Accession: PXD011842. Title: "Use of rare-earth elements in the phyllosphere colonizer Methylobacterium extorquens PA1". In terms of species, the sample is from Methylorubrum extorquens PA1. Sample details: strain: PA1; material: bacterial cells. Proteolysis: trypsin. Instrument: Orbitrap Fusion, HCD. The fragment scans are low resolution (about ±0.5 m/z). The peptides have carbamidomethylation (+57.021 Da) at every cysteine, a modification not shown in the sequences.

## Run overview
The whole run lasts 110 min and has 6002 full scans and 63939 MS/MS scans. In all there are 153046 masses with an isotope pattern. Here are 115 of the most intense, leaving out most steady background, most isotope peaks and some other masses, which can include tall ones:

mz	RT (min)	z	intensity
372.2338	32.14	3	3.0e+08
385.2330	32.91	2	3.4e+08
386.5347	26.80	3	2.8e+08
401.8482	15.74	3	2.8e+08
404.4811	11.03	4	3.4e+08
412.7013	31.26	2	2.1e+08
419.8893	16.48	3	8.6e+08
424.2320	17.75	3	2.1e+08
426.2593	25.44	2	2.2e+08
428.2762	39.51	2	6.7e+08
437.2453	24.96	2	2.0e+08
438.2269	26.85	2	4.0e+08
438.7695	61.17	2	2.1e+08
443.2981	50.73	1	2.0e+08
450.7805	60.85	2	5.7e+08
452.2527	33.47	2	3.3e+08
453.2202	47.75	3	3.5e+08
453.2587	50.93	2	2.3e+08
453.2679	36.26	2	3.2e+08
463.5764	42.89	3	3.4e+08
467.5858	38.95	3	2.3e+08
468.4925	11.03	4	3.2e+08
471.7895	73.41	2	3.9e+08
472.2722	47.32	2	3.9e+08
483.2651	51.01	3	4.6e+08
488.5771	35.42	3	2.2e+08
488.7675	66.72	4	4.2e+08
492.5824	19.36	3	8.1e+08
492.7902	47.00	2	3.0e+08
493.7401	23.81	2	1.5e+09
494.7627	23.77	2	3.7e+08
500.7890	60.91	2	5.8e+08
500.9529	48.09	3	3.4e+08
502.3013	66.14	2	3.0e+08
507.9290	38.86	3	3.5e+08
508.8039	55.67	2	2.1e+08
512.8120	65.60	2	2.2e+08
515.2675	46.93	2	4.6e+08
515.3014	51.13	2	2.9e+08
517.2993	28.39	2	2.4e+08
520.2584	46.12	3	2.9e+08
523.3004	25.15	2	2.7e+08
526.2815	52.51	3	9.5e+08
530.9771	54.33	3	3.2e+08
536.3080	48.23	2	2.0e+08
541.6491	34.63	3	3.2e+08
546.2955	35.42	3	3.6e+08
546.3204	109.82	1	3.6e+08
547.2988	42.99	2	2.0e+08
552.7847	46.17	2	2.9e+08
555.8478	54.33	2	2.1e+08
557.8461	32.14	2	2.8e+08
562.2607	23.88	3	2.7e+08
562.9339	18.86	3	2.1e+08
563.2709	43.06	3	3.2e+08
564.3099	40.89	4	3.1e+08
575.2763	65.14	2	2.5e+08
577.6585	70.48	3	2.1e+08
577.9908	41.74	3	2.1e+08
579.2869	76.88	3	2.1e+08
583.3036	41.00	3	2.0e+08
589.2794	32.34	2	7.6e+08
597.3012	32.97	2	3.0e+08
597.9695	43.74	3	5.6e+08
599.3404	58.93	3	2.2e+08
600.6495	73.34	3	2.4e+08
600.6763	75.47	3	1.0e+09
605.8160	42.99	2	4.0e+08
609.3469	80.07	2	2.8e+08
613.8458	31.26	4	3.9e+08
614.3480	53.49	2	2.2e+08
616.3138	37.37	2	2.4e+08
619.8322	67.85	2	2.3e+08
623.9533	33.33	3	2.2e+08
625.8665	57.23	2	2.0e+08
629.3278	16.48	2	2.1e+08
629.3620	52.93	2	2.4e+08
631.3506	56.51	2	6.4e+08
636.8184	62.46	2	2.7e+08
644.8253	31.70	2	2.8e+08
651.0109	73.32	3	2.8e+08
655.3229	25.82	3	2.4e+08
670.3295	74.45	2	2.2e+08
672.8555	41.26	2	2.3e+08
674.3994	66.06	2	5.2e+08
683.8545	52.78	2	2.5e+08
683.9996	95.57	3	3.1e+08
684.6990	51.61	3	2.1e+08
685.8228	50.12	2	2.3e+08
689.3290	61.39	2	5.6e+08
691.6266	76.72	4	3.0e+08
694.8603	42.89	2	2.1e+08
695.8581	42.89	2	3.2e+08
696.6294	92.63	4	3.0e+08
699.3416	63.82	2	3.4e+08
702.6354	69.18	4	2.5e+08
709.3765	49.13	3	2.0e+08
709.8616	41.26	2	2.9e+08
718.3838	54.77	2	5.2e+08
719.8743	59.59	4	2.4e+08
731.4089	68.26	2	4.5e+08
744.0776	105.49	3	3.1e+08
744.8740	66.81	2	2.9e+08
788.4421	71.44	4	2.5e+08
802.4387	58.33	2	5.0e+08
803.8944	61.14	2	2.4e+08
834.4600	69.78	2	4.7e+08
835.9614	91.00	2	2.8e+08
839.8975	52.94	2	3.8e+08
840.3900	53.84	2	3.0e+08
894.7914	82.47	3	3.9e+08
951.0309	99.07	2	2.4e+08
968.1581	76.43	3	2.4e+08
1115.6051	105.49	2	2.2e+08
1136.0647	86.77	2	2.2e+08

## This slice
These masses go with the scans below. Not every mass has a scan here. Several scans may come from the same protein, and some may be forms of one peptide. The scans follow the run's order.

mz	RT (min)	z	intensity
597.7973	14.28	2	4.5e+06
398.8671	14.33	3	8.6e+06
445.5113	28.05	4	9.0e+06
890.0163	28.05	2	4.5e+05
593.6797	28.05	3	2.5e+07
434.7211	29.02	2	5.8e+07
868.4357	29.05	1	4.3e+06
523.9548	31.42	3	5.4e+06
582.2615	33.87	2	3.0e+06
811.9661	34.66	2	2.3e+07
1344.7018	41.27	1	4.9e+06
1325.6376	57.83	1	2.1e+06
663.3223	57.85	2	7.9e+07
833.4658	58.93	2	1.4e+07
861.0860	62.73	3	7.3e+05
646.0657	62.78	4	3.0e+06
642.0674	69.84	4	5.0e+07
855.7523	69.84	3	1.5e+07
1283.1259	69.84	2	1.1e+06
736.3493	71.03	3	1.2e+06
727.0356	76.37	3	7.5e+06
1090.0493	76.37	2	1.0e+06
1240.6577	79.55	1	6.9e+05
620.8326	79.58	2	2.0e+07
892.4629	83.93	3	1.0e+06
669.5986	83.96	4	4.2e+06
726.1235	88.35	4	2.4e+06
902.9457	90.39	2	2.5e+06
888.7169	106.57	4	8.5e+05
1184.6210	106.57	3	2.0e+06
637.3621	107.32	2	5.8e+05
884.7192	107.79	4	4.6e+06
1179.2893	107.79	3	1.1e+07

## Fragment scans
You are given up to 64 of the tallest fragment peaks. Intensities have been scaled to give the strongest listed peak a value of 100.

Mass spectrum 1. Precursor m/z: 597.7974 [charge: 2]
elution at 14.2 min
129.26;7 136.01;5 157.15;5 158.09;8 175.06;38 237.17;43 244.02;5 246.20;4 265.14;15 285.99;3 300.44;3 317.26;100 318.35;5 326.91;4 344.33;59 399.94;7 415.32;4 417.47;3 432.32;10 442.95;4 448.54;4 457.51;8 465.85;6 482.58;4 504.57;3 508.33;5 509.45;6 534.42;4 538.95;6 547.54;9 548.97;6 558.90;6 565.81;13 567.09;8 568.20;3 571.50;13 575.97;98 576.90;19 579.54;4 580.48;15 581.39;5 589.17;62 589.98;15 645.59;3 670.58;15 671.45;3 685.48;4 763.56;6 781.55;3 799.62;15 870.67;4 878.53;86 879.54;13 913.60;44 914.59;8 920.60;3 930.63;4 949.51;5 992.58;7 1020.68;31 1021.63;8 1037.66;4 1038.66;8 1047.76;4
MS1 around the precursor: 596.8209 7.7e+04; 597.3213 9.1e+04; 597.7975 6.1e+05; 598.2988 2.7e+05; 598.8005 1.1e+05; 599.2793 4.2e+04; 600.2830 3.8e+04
Rank 1: TYNEVRDAAR
Estimated confidence: near certain, 99%
Could also be: none in contention
From: Succinate--CoA ligase [ADP-forming] subunit beta (mtkA, A0A1S1P402, Methylorubrum extorquens)
Assignments:
immonium Y 136.01
y1-H2O+ 157.15
y1-NH3+ 158.09
y1+ 175.06
a2+ 237.17
y2+ 246.20
b2+ 265.14
y3+ 317.26
y6++ 344.33
y4-NH3+ 415.32
y4+ 432.32
y8++ 465.85
b4+ 508.33
y9++ 547.54
y5-NH3+ 571.50
prec-H2O++ 589.17
b6+ 763.56
y7-NH3+ 799.62
b7+ 878.53
b7+ M+1 879.54
y8+ 930.63
b8+ 949.51
a9+ 992.58
b9+ 1020.68
b9+ M+1 1021.63

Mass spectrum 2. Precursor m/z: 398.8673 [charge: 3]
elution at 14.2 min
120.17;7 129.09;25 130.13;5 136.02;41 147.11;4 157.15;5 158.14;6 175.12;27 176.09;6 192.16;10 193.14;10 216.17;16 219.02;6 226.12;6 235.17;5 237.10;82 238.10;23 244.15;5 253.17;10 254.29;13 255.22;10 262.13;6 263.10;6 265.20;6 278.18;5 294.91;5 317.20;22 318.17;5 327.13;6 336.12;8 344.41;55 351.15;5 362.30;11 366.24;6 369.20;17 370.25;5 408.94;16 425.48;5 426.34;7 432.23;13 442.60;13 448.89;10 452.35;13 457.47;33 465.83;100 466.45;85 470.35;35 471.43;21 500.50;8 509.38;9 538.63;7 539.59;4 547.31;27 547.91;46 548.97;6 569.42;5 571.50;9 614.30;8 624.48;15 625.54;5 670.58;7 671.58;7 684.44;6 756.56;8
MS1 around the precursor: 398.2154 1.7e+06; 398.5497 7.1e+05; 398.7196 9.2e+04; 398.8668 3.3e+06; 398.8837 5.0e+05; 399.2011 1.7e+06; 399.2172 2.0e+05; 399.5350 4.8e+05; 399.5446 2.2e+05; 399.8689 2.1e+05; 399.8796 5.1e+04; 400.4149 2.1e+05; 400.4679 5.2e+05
Same neutral mass as scan 1, in a different charge state and at about the same time. Recurring here: that scan's b2+, y1+, y3+, y4+, y6++, y8++ and y9++.
Rank 1: TYNEVRDAAR
Estimated confidence: near certain, 99%
Could also be: none in contention
From: Succinate--CoA ligase [ADP-forming] subunit beta (mtkA, A0A1S1P402, Methylorubrum extorquens)
Assignments:
immonium Y 136.02
y1-H2O+ 157.15
y1-NH3+ 158.14
y1+ 175.12
a2+ 237.10
b2+ 265.20
y3+ 317.20
y6++ 344.41
a3+ 351.15
y7++ 408.94
y4+ 432.23
y8++ 465.83
y9++ 547.31

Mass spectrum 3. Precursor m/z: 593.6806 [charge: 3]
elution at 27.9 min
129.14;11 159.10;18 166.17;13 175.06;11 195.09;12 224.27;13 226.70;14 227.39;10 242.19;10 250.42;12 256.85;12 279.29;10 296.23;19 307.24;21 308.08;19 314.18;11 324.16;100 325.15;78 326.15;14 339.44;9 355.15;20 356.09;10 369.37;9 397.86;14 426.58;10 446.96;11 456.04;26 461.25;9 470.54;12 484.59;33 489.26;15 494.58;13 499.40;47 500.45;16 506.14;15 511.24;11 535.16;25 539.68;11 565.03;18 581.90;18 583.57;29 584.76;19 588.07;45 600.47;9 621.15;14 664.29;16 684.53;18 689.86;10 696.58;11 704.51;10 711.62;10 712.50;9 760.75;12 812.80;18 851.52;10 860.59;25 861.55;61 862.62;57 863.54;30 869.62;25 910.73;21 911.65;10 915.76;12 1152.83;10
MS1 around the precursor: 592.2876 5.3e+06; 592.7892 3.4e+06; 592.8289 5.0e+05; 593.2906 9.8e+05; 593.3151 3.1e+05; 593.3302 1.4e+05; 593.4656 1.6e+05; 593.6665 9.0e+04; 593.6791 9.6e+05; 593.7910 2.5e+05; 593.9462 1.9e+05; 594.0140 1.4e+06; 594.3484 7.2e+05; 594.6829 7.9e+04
Rank 1: RLVTLQTGPEGKPVQR
Estimated confidence: near certain, 99%
Could also be: none in contention
From: Succinate--CoA ligase [ADP-forming] subunit beta (mtkA, A0A1S1P402, Methylorubrum extorquens)
Assignments:
y4++ 250.42
b3+ 369.37
b8-H2O++ 426.58
y8++ 456.04
b4+ 470.54
y9++ 484.59
y4+ 499.40
y4+ M+1 500.45
y10++ 535.16
b5+ 583.57
prec-H2O+++ 588.07
y6+ 684.53
b13++ 689.86
b6+ 711.62
b8+ 869.62
y8+ 910.73
y8+ M+1 911.65
b11+ 1152.83

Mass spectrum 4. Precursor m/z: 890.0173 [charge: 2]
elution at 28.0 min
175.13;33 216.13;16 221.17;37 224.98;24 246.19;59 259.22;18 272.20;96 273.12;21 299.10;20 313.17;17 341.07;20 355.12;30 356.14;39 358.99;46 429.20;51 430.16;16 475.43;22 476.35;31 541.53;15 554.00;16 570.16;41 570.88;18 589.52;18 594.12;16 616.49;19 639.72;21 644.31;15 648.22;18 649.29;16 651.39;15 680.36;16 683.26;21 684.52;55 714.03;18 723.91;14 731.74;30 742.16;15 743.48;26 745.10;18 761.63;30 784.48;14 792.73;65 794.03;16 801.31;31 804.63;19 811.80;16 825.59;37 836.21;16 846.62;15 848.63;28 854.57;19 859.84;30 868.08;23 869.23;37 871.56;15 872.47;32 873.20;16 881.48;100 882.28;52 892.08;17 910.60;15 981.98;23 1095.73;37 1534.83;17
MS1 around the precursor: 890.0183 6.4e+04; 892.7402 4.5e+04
Rank 1: RLVTLQTGPEGKPVQR
Estimated confidence: very likely, 90%
Could also be: none in contention
From: Succinate--CoA ligase [ADP-forming] subunit beta (mtkA, A0A1S1P402, Methylorubrum extorquens)
Assignments:
y1+ 175.13
y6+ 684.52
a7+ 784.48
prec-H2O++ 881.48
y8+ 910.60
b10+ 1095.73

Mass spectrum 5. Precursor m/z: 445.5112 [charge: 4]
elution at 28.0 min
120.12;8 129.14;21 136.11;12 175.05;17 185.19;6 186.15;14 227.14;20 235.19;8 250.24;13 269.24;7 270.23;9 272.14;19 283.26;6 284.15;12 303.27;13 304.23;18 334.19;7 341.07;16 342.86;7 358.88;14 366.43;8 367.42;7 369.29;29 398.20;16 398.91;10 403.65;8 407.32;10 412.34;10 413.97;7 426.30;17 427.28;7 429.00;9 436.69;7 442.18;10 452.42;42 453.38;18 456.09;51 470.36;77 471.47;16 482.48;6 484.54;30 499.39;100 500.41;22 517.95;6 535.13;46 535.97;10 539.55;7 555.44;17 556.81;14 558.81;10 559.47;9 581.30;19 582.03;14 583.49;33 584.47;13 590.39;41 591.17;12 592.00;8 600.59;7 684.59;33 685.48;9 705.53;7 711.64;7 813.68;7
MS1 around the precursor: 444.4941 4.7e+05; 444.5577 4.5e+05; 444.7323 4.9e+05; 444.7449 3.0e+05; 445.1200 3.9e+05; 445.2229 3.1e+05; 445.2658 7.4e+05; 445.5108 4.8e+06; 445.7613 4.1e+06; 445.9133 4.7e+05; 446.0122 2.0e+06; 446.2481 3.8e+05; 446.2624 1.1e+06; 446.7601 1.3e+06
The same neutral mass as scan 3, in a different charge state and at about the same time. Recurring here: scan 3's b5+, b6+, y4+, y4++, y6+, y8++, y9++ and y10++.
Rank 1: RLVTLQTGPEGKPVQR
Estimated confidence: near certain, 99%
Could also be: none in contention
From: Succinate--CoA ligase [ADP-forming] subunit beta (mtkA, A0A1S1P402, Methylorubrum extorquens)
Assignments:
a1+ 129.14
y1+ 175.05
b3++ 185.19
y4++ 250.24
b2+ 270.23
y2+ 303.27
y6++ 342.86
b3+ 369.29
b8-H2O++ 426.30
b4-H2O+ 452.42
y8++ 456.09
b4+ 470.36
b4+ M+1 471.47
y9++ 484.54
y4+ 499.39
y4+ M+1 500.41
y10++ 535.13
b10-H2O++ 539.55
a5+ 555.44
b5+ 583.49
b5+ M+1 584.47
y6+ 684.59
y6+ M+1 685.48
b6+ 711.64

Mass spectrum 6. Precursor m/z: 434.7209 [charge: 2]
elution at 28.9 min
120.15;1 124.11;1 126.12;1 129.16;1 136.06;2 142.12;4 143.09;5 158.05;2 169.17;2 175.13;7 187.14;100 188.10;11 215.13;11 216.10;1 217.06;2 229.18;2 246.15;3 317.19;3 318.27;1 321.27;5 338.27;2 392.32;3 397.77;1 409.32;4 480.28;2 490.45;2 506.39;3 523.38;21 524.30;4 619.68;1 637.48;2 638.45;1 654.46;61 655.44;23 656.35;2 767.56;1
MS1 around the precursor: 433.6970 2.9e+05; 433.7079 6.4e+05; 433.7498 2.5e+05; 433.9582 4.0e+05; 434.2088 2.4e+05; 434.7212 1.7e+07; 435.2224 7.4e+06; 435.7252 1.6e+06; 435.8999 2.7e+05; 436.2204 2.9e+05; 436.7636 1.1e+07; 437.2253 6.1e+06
Rank 1: TIMNAYR
Estimated confidence: near certain, 99%
Could also be: none in contention
From: Succinate--CoA ligase [ADP-forming] subunit beta (mtkA, A0A1S1P402, Methylorubrum extorquens)
Assignments:
y1+ 175.13
a2+ 187.14
b2+ 215.13
y2-NH3+ 321.27
y2+ 338.27
y3-NH3+ 392.32
y3+ 409.32
y4-NH3+ 506.39
y4+ 523.38
y4+ M+1 524.30
y5+ 654.46
y5+ M+1 655.44

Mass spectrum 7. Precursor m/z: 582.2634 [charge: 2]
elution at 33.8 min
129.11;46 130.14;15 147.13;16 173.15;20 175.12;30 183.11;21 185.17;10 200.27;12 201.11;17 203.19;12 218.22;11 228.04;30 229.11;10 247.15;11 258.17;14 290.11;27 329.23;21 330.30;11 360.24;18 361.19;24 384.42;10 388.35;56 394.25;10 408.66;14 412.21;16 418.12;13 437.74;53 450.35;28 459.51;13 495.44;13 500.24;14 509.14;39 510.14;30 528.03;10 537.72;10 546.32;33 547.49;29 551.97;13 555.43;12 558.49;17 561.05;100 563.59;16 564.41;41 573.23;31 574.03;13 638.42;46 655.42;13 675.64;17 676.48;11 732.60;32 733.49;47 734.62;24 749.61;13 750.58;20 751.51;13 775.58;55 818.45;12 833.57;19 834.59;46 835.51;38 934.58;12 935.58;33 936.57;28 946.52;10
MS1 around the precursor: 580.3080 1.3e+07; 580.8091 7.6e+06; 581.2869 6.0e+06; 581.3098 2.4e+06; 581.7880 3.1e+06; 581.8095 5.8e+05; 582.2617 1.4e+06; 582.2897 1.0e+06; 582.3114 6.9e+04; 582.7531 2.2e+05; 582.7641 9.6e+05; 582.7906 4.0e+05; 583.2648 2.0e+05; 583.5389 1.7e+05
Rank 1: (carb)-MDVHEYQAK
Estimated confidence: very likely, 85%
Could also be: other, long shot, 15%
From: Succinate--CoA ligase [ADP-forming] subunit beta (mtkA, A0A1S1P402, Methylorubrum extorquens)
Assignments:
y1-H2O+ 129.11
y1+ or a1+ 147.13
b1+ 175.12
y2-H2O+ 200.27
y2-NH3+ 201.11
y2+ 218.22
b2+ 290.11
y3-NH3+ 329.23
a3+ 361.19
y6++ 388.35
y7++ 437.74
y8++ 495.44
y4+ 509.14
prec-H2O++ 573.23
y5+ 638.42
b5+ 655.42
y6+ 775.58
b6+ 818.45
b7+ 946.52

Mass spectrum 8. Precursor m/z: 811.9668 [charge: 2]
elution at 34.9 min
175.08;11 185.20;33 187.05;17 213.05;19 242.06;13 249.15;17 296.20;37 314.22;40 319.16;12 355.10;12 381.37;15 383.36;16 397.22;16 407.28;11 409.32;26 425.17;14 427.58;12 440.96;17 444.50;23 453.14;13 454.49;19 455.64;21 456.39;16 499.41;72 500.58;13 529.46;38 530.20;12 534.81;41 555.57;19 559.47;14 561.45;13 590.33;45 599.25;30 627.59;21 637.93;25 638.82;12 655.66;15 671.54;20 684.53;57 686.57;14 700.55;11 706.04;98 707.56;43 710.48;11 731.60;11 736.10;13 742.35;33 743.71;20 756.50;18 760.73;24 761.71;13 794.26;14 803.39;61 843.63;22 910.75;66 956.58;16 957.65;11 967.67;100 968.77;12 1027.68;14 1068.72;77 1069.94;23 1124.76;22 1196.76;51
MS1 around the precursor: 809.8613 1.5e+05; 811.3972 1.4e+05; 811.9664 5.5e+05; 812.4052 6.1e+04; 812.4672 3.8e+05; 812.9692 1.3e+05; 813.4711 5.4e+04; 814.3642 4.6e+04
Relative to scan 5, this peptide measures about 156.10 Da lighter. Recurring here: that scan's y1+, y4+, y6+ and y10++. Moved by the same mass: scan 5's b4+ to 314.22 (b3+ here), b6+ to 555.57 (b5+ here).
Rank 1: LVTLQTGPEGKPVQR
Estimated confidence: near certain, 99%
Could also be: none in contention
From: Succinate--CoA ligase [ADP-forming] subunit beta (mtkA, A0A1S1P402, Methylorubrum extorquens)
Assignments:
y1+ 175.08
a2+ 185.20
b3+ 314.22
b4-H2O+ 409.32
y4+ 499.41
y4+ M+1 500.58
y10++ 534.81
b5+ 555.57
y5+ 627.59
y12++ 655.66
y6+ 684.53
y13++ 706.04
prec-H2O++ 803.39
y8+ 910.75
y9+ 967.67
y9+ M+1 968.77
y10+ 1068.72
b11+ 1124.76
y11+ 1196.76

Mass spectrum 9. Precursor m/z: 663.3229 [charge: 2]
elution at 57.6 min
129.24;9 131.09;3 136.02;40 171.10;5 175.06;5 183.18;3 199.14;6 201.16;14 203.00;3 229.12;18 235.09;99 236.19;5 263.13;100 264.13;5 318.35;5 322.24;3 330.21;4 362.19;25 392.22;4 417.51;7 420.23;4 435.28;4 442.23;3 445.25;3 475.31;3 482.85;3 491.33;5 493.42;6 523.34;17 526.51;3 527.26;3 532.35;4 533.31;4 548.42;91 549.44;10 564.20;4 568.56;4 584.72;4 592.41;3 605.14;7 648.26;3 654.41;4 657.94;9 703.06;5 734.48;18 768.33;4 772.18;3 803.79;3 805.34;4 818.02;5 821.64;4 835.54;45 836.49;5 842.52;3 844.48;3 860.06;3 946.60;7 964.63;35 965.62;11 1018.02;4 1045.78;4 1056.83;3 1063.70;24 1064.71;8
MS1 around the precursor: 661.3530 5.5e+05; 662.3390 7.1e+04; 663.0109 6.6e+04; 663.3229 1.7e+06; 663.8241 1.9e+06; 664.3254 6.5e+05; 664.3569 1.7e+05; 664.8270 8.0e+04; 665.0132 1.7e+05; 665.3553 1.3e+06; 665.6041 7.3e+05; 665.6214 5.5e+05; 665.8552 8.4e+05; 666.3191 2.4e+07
Rank 1: VYVETADPFER
Estimated confidence: near certain, 99%
Could also be: none in contention
From: Succinate--CoA ligase [ADP-forming] subunit beta (mtkA, A0A1S1P402, Methylorubrum extorquens)
Assignments:
immonium Y 136.02
a2+ 235.09
b2+ 263.13
b3+ 362.19
b4+ 491.33
y9-H2O++ 523.34
y4+ 548.42
y4+ M+1 549.44
b5+ 592.41
y6+ 734.48
y7+ 835.54
y7+ M+1 836.49
y8-H2O+ 946.60
y8+ 964.63
y8+ M+1 965.62
y9+ 1063.70
y9+ M+1 1064.71

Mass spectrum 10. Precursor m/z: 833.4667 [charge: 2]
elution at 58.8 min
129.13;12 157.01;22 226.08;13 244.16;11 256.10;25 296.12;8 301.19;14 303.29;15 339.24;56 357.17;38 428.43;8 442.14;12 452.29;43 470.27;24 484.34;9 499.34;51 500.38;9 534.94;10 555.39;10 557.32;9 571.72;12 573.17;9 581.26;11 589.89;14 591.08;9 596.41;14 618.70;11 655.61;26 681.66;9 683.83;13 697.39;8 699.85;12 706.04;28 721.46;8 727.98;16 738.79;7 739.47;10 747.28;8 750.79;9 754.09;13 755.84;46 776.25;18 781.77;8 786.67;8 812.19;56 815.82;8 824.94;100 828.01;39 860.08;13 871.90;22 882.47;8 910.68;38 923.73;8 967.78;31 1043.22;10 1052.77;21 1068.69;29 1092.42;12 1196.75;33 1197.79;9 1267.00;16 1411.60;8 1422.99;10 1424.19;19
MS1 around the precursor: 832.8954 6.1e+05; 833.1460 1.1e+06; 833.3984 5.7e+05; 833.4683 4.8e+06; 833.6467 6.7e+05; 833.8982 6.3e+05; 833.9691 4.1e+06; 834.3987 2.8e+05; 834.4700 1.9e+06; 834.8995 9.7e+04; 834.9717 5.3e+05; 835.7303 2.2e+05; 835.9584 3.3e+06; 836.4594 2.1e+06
Relative to scan 8, the neutral mass is about 43.00 Da heavier. The peaks in common include scan 8's y4+, y8+, y9+, y10+, y10++, y11+, y12++ and y13++. Moved by the same mass: scan 8's b3+ to 357.17.
Rank 1: (carb)-LVTLQTGPEGKPVQR
Estimated confidence: very likely, 85%
Could also be: other, long shot, 15%
From: Succinate--CoA ligase [ADP-forming] subunit beta (mtkA, A0A1S1P402, Methylorubrum extorquens)
Assignments:
a1+ 129.13
b1+ 157.01
b2+ 256.10
y2+ 303.29
b3-H2O+ 339.24
b3+ 357.17
b4-H2O+ 452.29
b4+ 470.27
y9++ 484.34
y4+ 499.34
y4+ M+1 500.38
y10++ 534.94
b5-NH3+ 581.26
y12++ 655.61
b6-H2O+ 681.66
y13++ 706.04
b7-NH3+ 739.47
y14++ 755.84
prec-H2O++ 824.94
y8+ 910.68
y9+ 967.78
y10+ 1068.69
y11+ 1196.75
y11+ M+1 1197.79

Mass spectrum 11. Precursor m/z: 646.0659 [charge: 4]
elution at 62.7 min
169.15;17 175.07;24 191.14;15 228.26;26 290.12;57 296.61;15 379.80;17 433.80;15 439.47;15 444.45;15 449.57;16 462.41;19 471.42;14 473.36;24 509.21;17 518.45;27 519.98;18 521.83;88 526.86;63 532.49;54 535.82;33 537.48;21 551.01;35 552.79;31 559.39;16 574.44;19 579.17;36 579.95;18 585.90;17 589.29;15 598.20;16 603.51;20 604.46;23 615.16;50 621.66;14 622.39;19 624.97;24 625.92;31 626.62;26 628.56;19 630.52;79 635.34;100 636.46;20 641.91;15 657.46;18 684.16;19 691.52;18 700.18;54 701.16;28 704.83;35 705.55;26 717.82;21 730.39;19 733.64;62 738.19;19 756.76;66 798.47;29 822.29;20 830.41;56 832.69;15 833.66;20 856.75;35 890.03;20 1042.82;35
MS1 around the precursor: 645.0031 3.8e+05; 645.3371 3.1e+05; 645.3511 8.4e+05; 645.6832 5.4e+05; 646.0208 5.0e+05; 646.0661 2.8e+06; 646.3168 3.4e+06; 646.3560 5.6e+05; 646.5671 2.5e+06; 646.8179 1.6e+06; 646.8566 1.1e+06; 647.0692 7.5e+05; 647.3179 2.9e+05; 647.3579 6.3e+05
Rank 1: AFRDCDGTM(ox)LEINPLVVTKDDR
Estimated confidence: near certain, 99%
Could also be: none in contention
From: Succinate--CoA ligase [ADP-forming] subunit beta (mtkA, A0A1S1P402, Methylorubrum extorquens)
Assignments:
y2+ 290.12
b8++ or a4+ 462.41
b4-NH3+ or y8++ 473.36
b9++ 535.82
y10++ 579.17
y11++ 635.34
prec-H2O++++ 641.91
y12++ 700.18
y6+ 733.64
y13++ 756.76
y14++ 830.41
y7+ 832.69
y9+ 1042.82

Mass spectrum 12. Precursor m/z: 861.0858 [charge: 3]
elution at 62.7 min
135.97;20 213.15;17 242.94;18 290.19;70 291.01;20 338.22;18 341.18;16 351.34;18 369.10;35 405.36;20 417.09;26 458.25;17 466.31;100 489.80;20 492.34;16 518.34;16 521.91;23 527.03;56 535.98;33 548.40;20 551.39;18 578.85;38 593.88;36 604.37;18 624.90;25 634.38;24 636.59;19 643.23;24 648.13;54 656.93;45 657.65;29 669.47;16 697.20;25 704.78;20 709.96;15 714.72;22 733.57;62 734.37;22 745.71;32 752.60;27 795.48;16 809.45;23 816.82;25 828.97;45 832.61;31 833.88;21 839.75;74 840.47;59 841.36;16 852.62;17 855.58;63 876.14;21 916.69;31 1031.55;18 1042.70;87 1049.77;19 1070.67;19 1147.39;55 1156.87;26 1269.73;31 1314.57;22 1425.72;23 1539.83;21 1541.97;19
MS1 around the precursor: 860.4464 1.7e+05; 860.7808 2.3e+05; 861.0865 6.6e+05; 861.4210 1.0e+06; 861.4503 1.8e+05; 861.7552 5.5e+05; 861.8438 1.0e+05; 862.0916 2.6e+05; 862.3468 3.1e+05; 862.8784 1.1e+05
The same neutral mass as scan 11, in a different charge state and at about the same time. The peaks in common include scan 11's b9++, y2+, y6+, y7+, y9+ and y10++.
Rank 1: AFRDCDGTM(ox)LEINPLVVTKDDR
Estimated confidence: very likely, 90%
Could also be: none in contention
From: Succinate--CoA ligase [ADP-forming] subunit beta (mtkA, A0A1S1P402, Methylorubrum extorquens)
Assignments:
y2+ 290.19
y3+ 405.36
y7++ 417.09
y9++ 521.91
b9++ 535.98
y10++ 578.85
y5+ 634.38
b11-H2O++ 648.13
b11++ 656.93
y6+ 733.57
y6+ M+1 734.37
y7+ 832.61
prec-H2O+++ 855.58
y9+ 1042.70
b9+ 1070.67
y10+ 1156.87
y11+ 1269.73
b12+ 1425.72
b13+ 1539.83

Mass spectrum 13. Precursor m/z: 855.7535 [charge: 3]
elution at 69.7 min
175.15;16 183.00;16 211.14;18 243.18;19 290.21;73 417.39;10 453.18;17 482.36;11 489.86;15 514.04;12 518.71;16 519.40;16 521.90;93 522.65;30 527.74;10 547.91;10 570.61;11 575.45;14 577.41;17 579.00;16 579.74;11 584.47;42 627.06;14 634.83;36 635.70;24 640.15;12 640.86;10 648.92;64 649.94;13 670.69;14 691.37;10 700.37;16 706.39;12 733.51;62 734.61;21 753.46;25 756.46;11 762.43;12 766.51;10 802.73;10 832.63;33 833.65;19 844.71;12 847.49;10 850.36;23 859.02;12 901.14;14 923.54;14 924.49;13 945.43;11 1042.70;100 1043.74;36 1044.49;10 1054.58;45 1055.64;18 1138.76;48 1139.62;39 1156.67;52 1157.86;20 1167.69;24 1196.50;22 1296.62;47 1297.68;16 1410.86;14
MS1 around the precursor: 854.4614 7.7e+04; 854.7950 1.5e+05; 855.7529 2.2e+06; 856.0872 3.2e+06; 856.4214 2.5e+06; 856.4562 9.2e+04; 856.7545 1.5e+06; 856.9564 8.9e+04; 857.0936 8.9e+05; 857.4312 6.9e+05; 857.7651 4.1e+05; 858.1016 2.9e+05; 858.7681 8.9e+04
Relative to scan 11, the neutral mass is about 16.00 Da lighter. The peaks in common include scan 11's y2+, y6+, y7+, y9+, y10++, y12++ and y13++. Moved by the same mass, divided by the ion's charge: that scan's b9++ to 527.74.
Rank 1: AFRDCDGTMLEINPLVVTKDDR
Estimated confidence: near certain, 99%
Could also be: none in contention
From: Succinate--CoA ligase [ADP-forming] subunit beta (mtkA, A0A1S1P402, Methylorubrum extorquens)
Assignments:
y1+ 175.15
y2+ 290.21
y9++ 521.90
b9++ 527.74
y10++ 579.00
b10++ 584.47
b11++ 648.92
y12++ 700.37
y6+ 733.51
y6+ M+1 734.61
y13++ 756.46
b13++ 762.43
y7+ 832.63
y7+ M+1 833.65
y16++ 901.14
b8+ 923.54
y8+ 945.43
y9+ 1042.70
y9+ M+1 1043.74
b9+ 1054.58
b9+ M+1 1055.64
b20++ 1138.76
y10+ 1156.67
y10+ M+1 1157.86
b10+ 1167.69
b21++ 1196.50
b11+ 1296.62
b11+ M+1 1297.68

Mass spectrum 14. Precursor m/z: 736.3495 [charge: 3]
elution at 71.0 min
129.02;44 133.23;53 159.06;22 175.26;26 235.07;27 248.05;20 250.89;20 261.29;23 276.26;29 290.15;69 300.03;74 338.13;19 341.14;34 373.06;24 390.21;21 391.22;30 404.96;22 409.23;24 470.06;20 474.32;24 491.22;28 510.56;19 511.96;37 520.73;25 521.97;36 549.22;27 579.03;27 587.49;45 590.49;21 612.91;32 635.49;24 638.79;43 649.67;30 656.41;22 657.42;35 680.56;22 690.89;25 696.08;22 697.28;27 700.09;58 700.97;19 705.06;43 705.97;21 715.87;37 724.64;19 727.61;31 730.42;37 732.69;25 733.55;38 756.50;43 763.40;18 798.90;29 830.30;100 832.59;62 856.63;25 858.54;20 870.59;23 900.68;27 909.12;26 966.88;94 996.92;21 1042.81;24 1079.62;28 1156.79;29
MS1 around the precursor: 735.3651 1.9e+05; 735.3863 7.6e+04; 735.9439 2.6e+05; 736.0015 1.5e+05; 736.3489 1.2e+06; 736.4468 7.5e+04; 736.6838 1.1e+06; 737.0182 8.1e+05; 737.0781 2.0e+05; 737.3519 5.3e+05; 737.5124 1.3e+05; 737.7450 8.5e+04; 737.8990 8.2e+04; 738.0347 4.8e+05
Relative to scan 11, the neutral mass is about 374.21 Da lighter. The peaks in common include scan 11's y6+, y7+, y9+, y10++, y11++, y12++, y13++ and y14++.
Rank 1: DCDGTM(ox)LEINPLVVTKDDR
Estimated confidence: near certain, 99%
Could also be: none in contention
From: Succinate--CoA ligase [ADP-forming] subunit beta (mtkA, A0A1S1P402, Methylorubrum extorquens)
Assignments:
y1+ 175.26
b2+ 276.26
y2+ 290.15
b3+ 391.22
y9++ 521.97
b5+ 549.22
y10++ 579.03
y15+++ 587.49
y11++ 635.49
y12++ 700.09
prec-H2O+++ 730.42
y6+ 733.55
y13++ 756.50
y14++ 830.30
y7+ 832.59
y16++ 909.12
y17++ 966.88
y9+ 1042.81
y10+ 1156.79

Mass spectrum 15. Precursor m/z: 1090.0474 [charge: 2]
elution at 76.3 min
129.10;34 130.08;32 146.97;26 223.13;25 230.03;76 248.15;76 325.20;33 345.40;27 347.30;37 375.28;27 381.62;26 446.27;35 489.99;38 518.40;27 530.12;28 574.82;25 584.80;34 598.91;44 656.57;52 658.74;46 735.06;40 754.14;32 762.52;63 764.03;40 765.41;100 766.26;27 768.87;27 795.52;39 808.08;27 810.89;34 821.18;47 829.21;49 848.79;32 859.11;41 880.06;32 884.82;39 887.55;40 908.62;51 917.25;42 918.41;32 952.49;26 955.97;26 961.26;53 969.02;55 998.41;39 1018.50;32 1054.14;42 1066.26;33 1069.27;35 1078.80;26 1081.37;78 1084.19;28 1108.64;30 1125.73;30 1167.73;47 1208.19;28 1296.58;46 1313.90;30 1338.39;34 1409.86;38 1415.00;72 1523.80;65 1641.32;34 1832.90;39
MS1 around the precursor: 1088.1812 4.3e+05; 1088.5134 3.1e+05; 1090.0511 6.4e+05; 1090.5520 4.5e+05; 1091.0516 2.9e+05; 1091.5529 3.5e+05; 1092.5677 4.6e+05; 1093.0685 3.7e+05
Against scan 13, the neutral mass is about 386.16 Da lighter. The peaks in common include scan 13's b10+, b11+ and b13++. Moved by the same mass: that scan's y7+ to 446.27 (y4+ here), y9+ to 656.57 (y6+ here).
Rank 1: AFRDCDGTMLEINPLVVTK
Estimated confidence: near certain, 99%
Could also be: none in contention
From: Succinate--CoA ligase [ADP-forming] subunit beta (mtkA, A0A1S1P402, Methylorubrum extorquens)
Assignments:
y1+ 146.97
y2+ 248.15
y3+ or a3+ 347.30
b3+ 375.28
y4+ 446.27
y6+ 656.57
b13++ 762.52
b6+ 765.41
b6+ M+1 766.26
b16++ 917.25
prec-H2O++ 1081.37
y10-NH3+ 1108.64
y10+ 1125.73
b10+ 1167.73
b11+ 1296.58
b12+ 1409.86
y13+ 1415.00
b13+ 1523.80
b16+ 1832.90

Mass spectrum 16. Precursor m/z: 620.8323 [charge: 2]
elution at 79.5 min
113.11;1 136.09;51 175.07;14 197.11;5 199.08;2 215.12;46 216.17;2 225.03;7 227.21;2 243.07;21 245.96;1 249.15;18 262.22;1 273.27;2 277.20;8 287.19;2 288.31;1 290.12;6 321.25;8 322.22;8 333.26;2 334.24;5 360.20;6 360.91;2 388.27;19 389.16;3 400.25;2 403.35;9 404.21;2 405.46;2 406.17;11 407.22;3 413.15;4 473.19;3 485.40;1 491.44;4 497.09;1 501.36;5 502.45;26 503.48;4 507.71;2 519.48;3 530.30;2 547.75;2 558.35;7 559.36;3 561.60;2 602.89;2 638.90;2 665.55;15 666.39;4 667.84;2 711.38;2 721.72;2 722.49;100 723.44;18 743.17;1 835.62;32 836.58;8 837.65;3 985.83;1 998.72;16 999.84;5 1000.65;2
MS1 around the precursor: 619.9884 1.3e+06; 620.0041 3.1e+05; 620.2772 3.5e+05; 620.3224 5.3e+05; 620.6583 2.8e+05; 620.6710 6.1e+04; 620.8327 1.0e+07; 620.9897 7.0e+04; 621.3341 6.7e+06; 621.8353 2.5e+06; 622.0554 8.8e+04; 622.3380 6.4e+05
Rank 1: ELYLGYVLDR
Estimated confidence: near certain, 99%
Could also be: none in contention
From: Succinate--CoA ligase [ADP-forming] subunit beta (mtkA, A0A1S1P402, Methylorubrum extorquens)
Assignments:
immonium Y 136.09
y1+ 175.07
a2+ 215.12
b2+ 243.07
y2+ 290.12
y5++ 333.26
b3-H2O+ 388.27
b3-H2O+ M+1 389.16
y3+ 403.35
y3+ M+1 404.21
b3+ 406.17
b3+ M+1 407.22
a4+ 491.44
b4-H2O+ 501.36
y4+ 502.45
y4+ M+1 503.48
b4+ 519.48
b5-H2O+ 558.35
b5-H2O+ M+1 559.36
y5+ 665.55
y5+ M+1 666.39
y6+ 722.49
y6+ M+1 723.44
y7+ 835.62
y7+ M+1 836.58
y8+ 998.72
y8+ M+1 999.84

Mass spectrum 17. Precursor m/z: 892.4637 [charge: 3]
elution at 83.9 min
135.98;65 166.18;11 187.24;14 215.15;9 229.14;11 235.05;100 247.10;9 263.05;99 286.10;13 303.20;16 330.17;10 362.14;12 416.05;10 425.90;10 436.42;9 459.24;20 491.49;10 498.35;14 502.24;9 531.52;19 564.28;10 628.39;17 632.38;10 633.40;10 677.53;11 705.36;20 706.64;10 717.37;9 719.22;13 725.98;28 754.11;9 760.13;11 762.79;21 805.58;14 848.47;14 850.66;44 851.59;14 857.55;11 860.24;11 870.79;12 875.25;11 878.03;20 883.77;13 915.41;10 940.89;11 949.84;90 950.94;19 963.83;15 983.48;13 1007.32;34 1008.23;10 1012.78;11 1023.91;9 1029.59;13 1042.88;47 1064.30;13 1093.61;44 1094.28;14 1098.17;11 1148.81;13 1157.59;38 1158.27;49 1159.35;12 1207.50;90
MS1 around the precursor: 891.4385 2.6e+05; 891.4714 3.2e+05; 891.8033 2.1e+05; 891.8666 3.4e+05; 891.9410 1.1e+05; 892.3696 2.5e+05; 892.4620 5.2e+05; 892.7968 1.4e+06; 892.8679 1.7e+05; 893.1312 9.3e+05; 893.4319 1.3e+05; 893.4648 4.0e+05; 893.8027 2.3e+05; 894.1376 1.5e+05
Rank 1: VYVETADPFERELYLGYVLDRK
Estimated confidence: near certain, 99%
Could also be: none in contention
From: Succinate--CoA ligase [ADP-forming] subunit beta (mtkA, A0A1S1P402, Methylorubrum extorquens)
Assignments:
immonium Y 135.98
a2+ 235.05
b2+ 263.05
y2+ 303.20
y7++ 425.90
b4+ 491.49
y4+ 531.52
b12++ 719.22
y20+++ 805.58
y7+ 850.66
y7+ M+1 851.59
y15++ 949.84
y8+ 963.83
y16++ 1007.32
b17++ 1023.91
y17++ 1042.88
b18-H2O++ 1064.30
y19++ 1157.59
y20++ 1207.50

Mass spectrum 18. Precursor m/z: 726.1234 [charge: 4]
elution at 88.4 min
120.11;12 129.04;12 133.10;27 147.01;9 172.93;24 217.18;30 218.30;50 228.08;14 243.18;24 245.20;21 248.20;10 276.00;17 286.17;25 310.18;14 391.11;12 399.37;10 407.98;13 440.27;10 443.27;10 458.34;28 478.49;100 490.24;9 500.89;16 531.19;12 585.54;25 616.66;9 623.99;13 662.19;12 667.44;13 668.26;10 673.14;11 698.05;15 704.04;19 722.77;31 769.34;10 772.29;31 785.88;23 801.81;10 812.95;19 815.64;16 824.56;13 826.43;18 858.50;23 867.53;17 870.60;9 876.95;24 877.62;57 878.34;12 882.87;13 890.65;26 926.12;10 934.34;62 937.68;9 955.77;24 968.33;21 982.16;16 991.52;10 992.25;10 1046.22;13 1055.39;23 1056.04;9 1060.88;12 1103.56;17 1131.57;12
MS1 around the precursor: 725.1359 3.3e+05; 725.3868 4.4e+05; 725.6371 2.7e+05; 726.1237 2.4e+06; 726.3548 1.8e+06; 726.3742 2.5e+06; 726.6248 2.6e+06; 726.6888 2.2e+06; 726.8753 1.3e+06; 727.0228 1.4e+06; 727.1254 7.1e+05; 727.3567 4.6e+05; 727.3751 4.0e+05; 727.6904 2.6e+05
Rank 1: DCDGTMLEINPLVVTKDDRVLALDAK
Estimated confidence: very likely, 90%
Could also be: none in contention
From: Succinate--CoA ligase [ADP-forming] subunit beta (mtkA, A0A1S1P402, Methylorubrum extorquens)
Assignments:
y1-H2O+ 129.04
y1+ 147.01
y2+ 218.30
b2+ 276.00
b3+ 391.11
y9++ 500.89
b5-H2O+ 531.19
b6-H2O+ 662.19
y19+++ 704.04
y13++ 722.77
y14++ 772.29
y8-H2O+ 867.53
y16++ 876.95
y17++ 934.34
y19++ 1055.39

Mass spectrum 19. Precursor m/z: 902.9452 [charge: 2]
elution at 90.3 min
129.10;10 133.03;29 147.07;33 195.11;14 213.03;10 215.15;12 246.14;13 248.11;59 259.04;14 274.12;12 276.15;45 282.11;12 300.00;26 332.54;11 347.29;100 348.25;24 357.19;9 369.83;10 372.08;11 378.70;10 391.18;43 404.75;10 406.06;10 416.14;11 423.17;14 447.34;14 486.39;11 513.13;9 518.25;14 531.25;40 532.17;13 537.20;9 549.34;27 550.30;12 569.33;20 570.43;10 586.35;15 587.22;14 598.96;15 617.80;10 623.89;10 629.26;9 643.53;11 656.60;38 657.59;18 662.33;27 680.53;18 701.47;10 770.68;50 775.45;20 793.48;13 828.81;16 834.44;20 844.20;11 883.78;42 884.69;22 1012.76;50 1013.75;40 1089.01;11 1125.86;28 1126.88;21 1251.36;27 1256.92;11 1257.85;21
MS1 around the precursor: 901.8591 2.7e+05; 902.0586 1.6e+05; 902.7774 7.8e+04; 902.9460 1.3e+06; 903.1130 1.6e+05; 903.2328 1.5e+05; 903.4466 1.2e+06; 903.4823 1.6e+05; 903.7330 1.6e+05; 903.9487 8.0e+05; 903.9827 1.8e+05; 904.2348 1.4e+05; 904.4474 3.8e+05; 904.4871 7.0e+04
Relative to scan 15, the neutral mass is about 374.20 Da lighter. Recurring here: that scan's y1+, y6+ and y10+. Moved by the same mass: scan 15's b6+ to 391.18 (b3+ here), b10+ to 793.48 (b7+ here).
Rank 1: DCDGTMLEINPLVVTK
Estimated confidence: near certain, 99%
Could also be: none in contention
From: Succinate--CoA ligase [ADP-forming] subunit beta (mtkA, A0A1S1P402, Methylorubrum extorquens)
Assignments:
y1+ 147.07
y2+ or a2+ 248.11
b2+ 276.15
y3+ 347.29
b3+ 391.18
b5-H2O+ 531.25
b5-H2O+ M+1 532.17
b5+ 549.34
b5+ M+1 550.30
y11++ 629.26
y6+ 656.60
y6+ M+1 657.59
b6-H2O+ 662.33
b6+ 680.53
y7+ 770.68
b7-H2O+ 775.45
b7+ 793.48
y8+ 883.78
y8+ M+1 884.69
y9+ 1012.76
y9+ M+1 1013.75
y10+ 1125.86
y10+ M+1 1126.88
y11+ 1256.92

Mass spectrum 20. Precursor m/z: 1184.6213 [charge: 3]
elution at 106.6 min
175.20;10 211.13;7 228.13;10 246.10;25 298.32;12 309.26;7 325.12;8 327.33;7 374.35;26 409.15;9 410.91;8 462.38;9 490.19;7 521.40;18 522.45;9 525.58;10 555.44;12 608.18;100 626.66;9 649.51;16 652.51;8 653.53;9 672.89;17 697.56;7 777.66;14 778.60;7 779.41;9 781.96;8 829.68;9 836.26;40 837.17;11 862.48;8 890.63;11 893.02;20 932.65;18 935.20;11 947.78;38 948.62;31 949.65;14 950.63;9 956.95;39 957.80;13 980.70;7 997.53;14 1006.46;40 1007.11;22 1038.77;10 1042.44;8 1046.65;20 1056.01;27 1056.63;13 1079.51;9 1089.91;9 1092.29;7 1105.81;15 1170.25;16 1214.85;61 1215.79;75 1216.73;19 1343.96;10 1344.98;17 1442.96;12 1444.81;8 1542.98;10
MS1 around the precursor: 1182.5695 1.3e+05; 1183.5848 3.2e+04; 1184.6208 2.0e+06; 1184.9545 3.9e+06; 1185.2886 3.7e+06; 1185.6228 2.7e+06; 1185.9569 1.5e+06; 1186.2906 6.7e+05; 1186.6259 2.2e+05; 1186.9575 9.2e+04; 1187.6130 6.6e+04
Rank 1: GGM(ox)DIEEIAAKEPEALIQVVVEPAVGLQQFQAR
Estimated confidence: near certain, 99%
Could also be: none in contention
From: Succinate--CoA ligase [ADP-forming] subunit beta (mtkA, A0A1S1P402, Methylorubrum extorquens)
Assignments:
y1+ 175.20
y2+ or b5++ 246.10
y3+ 374.35
a5+ 462.38
b5+ 490.19
y4+ 521.40
y11++ 608.18
y5+ 649.51
y6+ 777.66
y6+ M+1 778.60
b15++ 779.41
b16++ 836.26
y7+ 890.63
b9+ or y17-H2O++ 932.65
y8+ 947.78
b18++ 956.95
b19++ 1006.46
y9+ 1046.65
b20++ 1056.01
y11+ 1214.85
y12+ 1343.96
y13+ 1442.96

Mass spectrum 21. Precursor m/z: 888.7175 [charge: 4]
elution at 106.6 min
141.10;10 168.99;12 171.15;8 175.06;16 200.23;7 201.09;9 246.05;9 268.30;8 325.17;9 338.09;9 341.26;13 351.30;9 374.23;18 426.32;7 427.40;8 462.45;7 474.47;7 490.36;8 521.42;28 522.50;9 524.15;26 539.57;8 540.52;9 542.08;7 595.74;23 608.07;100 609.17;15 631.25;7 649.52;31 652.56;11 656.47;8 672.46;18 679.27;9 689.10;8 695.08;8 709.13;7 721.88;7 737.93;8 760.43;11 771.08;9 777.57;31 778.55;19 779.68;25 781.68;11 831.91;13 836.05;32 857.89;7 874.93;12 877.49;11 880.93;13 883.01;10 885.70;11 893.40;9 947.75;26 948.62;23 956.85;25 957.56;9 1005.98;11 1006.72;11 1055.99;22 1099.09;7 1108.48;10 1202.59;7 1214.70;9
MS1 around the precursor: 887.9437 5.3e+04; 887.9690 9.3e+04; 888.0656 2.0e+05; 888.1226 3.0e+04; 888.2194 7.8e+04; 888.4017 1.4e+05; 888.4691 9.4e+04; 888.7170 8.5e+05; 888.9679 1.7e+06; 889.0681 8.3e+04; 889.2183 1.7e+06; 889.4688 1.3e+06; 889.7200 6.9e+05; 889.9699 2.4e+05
The same neutral mass as scan 20, at another charge and at about the same time. Shared peaks include scan 20's b20++, y1+, y3+, y4+, y5+, y6+, y11+ and y11++.
Rank 1: GGM(ox)DIEEIAAKEPEALIQVVVEPAVGLQQFQAR
Estimated confidence: near certain, 99%
Could also be: none in contention
From: Succinate--CoA ligase [ADP-forming] subunit beta (mtkA, A0A1S1P402, Methylorubrum extorquens)
Assignments:
y1+ 175.06
y2+ or b5++ 246.05
y3+ 374.23
a5+ 462.45
y8++ 474.47
b5+ 490.36
y4+ 521.42
y4+ M+1 522.50
y9++ 524.15
y11++ 608.07
y5+ 649.52
y12++ 672.46
y13++ 721.88
y6-NH3+ 760.43
y6+ 777.57
y6+ M+1 778.55
b15++ 779.68
b16++ 836.05
y8+ or b18-H2O++ 947.75
b18++ 956.85
b20++ 1055.99
y11+ 1214.70

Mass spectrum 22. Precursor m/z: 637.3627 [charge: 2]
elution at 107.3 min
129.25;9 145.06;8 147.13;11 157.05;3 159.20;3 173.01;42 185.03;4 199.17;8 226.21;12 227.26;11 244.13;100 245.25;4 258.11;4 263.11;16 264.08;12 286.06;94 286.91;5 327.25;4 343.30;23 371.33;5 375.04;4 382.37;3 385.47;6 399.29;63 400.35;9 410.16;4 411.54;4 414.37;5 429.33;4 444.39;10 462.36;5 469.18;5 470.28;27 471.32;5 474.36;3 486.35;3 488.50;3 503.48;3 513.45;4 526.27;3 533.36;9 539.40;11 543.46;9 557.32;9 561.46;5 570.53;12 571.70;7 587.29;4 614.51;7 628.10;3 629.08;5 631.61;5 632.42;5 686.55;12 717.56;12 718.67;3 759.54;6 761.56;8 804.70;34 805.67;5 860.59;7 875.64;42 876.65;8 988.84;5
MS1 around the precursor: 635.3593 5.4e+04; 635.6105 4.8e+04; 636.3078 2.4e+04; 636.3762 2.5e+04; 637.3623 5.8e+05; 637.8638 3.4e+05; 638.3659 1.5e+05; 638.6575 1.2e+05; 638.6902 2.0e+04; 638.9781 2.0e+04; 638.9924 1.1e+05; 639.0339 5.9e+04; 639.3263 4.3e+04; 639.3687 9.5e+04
Rank 1: (carb)-ELLASFGVAVPK
Estimated confidence: very likely, 90%
Could also be: none in contention
From: Succinate--CoA ligase [ADP-forming] subunit beta (mtkA, A0A1S1P402, Methylorubrum extorquens)
Assignments:
y1-H2O+ 129.25
a1+ 145.06
y1+ 147.13
b1+ 173.01
y2-H2O+ 226.21
y2+ 244.13
a2+ 258.11
b2+ or y6++ 286.06
y3+ 343.30
a3+ 371.33
b3+ 399.29
b3+ M+1 400.35
y4+ 414.37
b4+ 470.28
b4+ M+1 471.32
y5+ 513.45
b5-H2O+ 539.40
b5+ 557.32
y6+ 570.53
b6-H2O+ 686.55
y7+ 717.56
y7+ M+1 718.67
b7+ 761.56
y8+ 804.70
y8+ M+1 805.67
b8+ 860.59
y9+ 875.64
y9+ M+1 876.65

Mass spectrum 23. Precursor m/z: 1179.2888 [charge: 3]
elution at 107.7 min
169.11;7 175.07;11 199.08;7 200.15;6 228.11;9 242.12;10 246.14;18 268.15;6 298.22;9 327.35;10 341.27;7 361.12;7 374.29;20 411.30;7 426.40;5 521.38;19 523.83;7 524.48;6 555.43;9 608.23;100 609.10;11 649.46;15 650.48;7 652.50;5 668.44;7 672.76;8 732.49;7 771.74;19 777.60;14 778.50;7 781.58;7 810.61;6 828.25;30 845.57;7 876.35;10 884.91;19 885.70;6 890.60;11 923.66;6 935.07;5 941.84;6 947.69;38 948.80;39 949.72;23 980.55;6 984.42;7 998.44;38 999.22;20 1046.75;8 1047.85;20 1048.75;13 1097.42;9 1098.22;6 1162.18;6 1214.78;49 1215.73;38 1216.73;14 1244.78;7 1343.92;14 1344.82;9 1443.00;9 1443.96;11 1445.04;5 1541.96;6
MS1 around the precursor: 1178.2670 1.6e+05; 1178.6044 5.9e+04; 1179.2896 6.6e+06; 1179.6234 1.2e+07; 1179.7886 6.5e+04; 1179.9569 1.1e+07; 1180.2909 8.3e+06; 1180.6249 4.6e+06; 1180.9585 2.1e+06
Against scan 21, the neutral mass is about 16.00 Da lighter. Shared peaks include that scan's y1+, y3+, y4+, y5+, y6+, y9++, y11+ and y11++. Shifted by that mass, divided by the ion's charge: scan 21's b16++ to 828.25, b18++ to 948.80, b20++ to 1047.85.
Rank 1: GGMDIEEIAAKEPEALIQVVVEPAVGLQQFQAR
Estimated confidence: near certain, 99%
Could also be: none in contention
From: Succinate--CoA ligase [ADP-forming] subunit beta (mtkA, A0A1S1P402, Methylorubrum extorquens)
Assignments:
y1+ 175.07
b3-H2O+ or y2-H2O+ 228.11
b3+ or y2+ 246.14
b4+ 361.12
y3+ 374.29
y4+ 521.38
y9++ 523.83
y11++ 608.23
y5+ 649.46
y5+ M+1 650.48
b7+ 732.49
b15++ or y14++ 771.74
y6+ 777.60
y6+ M+1 778.50
b16++ 828.25
b8+ 845.57
y16-H2O++ or b17-NH3++ 876.35
b17++ or y16++ 884.91
y7+ 890.60
y17++ 941.84
y8+ 947.69
b18++ 948.80
y18++ or b19++ 998.44
y9+ 1046.75
b20++ 1047.85
b21++ 1097.42
y11+ 1214.78
y11+ M+1 1215.73
b12+ 1244.78
y12+ 1343.92
y12+ M+1 1344.82
y13+ 1443.00

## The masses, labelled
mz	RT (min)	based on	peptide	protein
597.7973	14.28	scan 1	TYNEVRDAAR	mtkA
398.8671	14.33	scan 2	TYNEVRDAAR	mtkA
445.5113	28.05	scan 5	RLVTLQTGPEGKPVQR	mtkA
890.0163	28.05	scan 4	RLVTLQTGPEGKPVQR	mtkA
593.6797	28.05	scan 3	RLVTLQTGPEGKPVQR	mtkA
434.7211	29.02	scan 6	TIMNAYR	mtkA
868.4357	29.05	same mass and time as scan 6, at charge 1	TIMNAYR	mtkA
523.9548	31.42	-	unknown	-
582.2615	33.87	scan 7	(carb)-MDVHEYQAK	mtkA
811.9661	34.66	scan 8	LVTLQTGPEGKPVQR	mtkA
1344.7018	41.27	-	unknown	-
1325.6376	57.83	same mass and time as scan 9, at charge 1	VYVETADPFER	mtkA
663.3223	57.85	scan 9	VYVETADPFER	mtkA
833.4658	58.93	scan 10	(carb)-LVTLQTGPEGKPVQR	mtkA
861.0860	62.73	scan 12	AFRDCDGTM(ox)LEINPLVVTKDDR	mtkA
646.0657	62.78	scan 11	AFRDCDGTM(ox)LEINPLVVTKDDR	mtkA
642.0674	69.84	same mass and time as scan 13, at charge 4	AFRDCDGTMLEINPLVVTKDDR	mtkA
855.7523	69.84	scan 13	AFRDCDGTMLEINPLVVTKDDR	mtkA
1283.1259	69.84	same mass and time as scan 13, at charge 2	AFRDCDGTMLEINPLVVTKDDR	mtkA
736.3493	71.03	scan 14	DCDGTM(ox)LEINPLVVTKDDR	mtkA
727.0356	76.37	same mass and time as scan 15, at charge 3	AFRDCDGTMLEINPLVVTK	mtkA
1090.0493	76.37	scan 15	AFRDCDGTMLEINPLVVTK	mtkA
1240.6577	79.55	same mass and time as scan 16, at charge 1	ELYLGYVLDR	mtkA
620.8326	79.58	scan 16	ELYLGYVLDR	mtkA
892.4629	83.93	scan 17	VYVETADPFERELYLGYVLDRK	mtkA
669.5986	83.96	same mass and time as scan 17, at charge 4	VYVETADPFERELYLGYVLDRK	mtkA
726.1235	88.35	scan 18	DCDGTMLEINPLVVTKDDRVLALDAK	mtkA
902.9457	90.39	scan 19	DCDGTMLEINPLVVTK	mtkA
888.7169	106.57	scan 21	GGM(ox)DIEEIAAKEPEALIQVVVEPAVGLQQFQAR	mtkA
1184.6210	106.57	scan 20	GGM(ox)DIEEIAAKEPEALIQVVVEPAVGLQQFQAR	mtkA
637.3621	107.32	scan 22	(carb)-ELLASFGVAVPK	mtkA
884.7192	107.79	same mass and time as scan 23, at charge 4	GGMDIEEIAAKEPEALIQVVVEPAVGLQQFQAR	mtkA
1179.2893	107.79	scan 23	GGMDIEEIAAKEPEALIQVVVEPAVGLQQFQAR	mtkA

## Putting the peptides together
- Scans 1, 2, 3, 4, 5, 6, 7, 8, 9, 10, 11, 12, 13, 14, 15, 16, 17, 18, 19, 20, 21, 22 and 23: 15 peptides of Succinate--CoA ligase [ADP-forming] subunit beta (mtkA, A0A1S1P402, Methylorubrum extorquens). These scans cover residues 1-21, 65-74, 80-117, 129-161 and 180-215 of its 390 residues.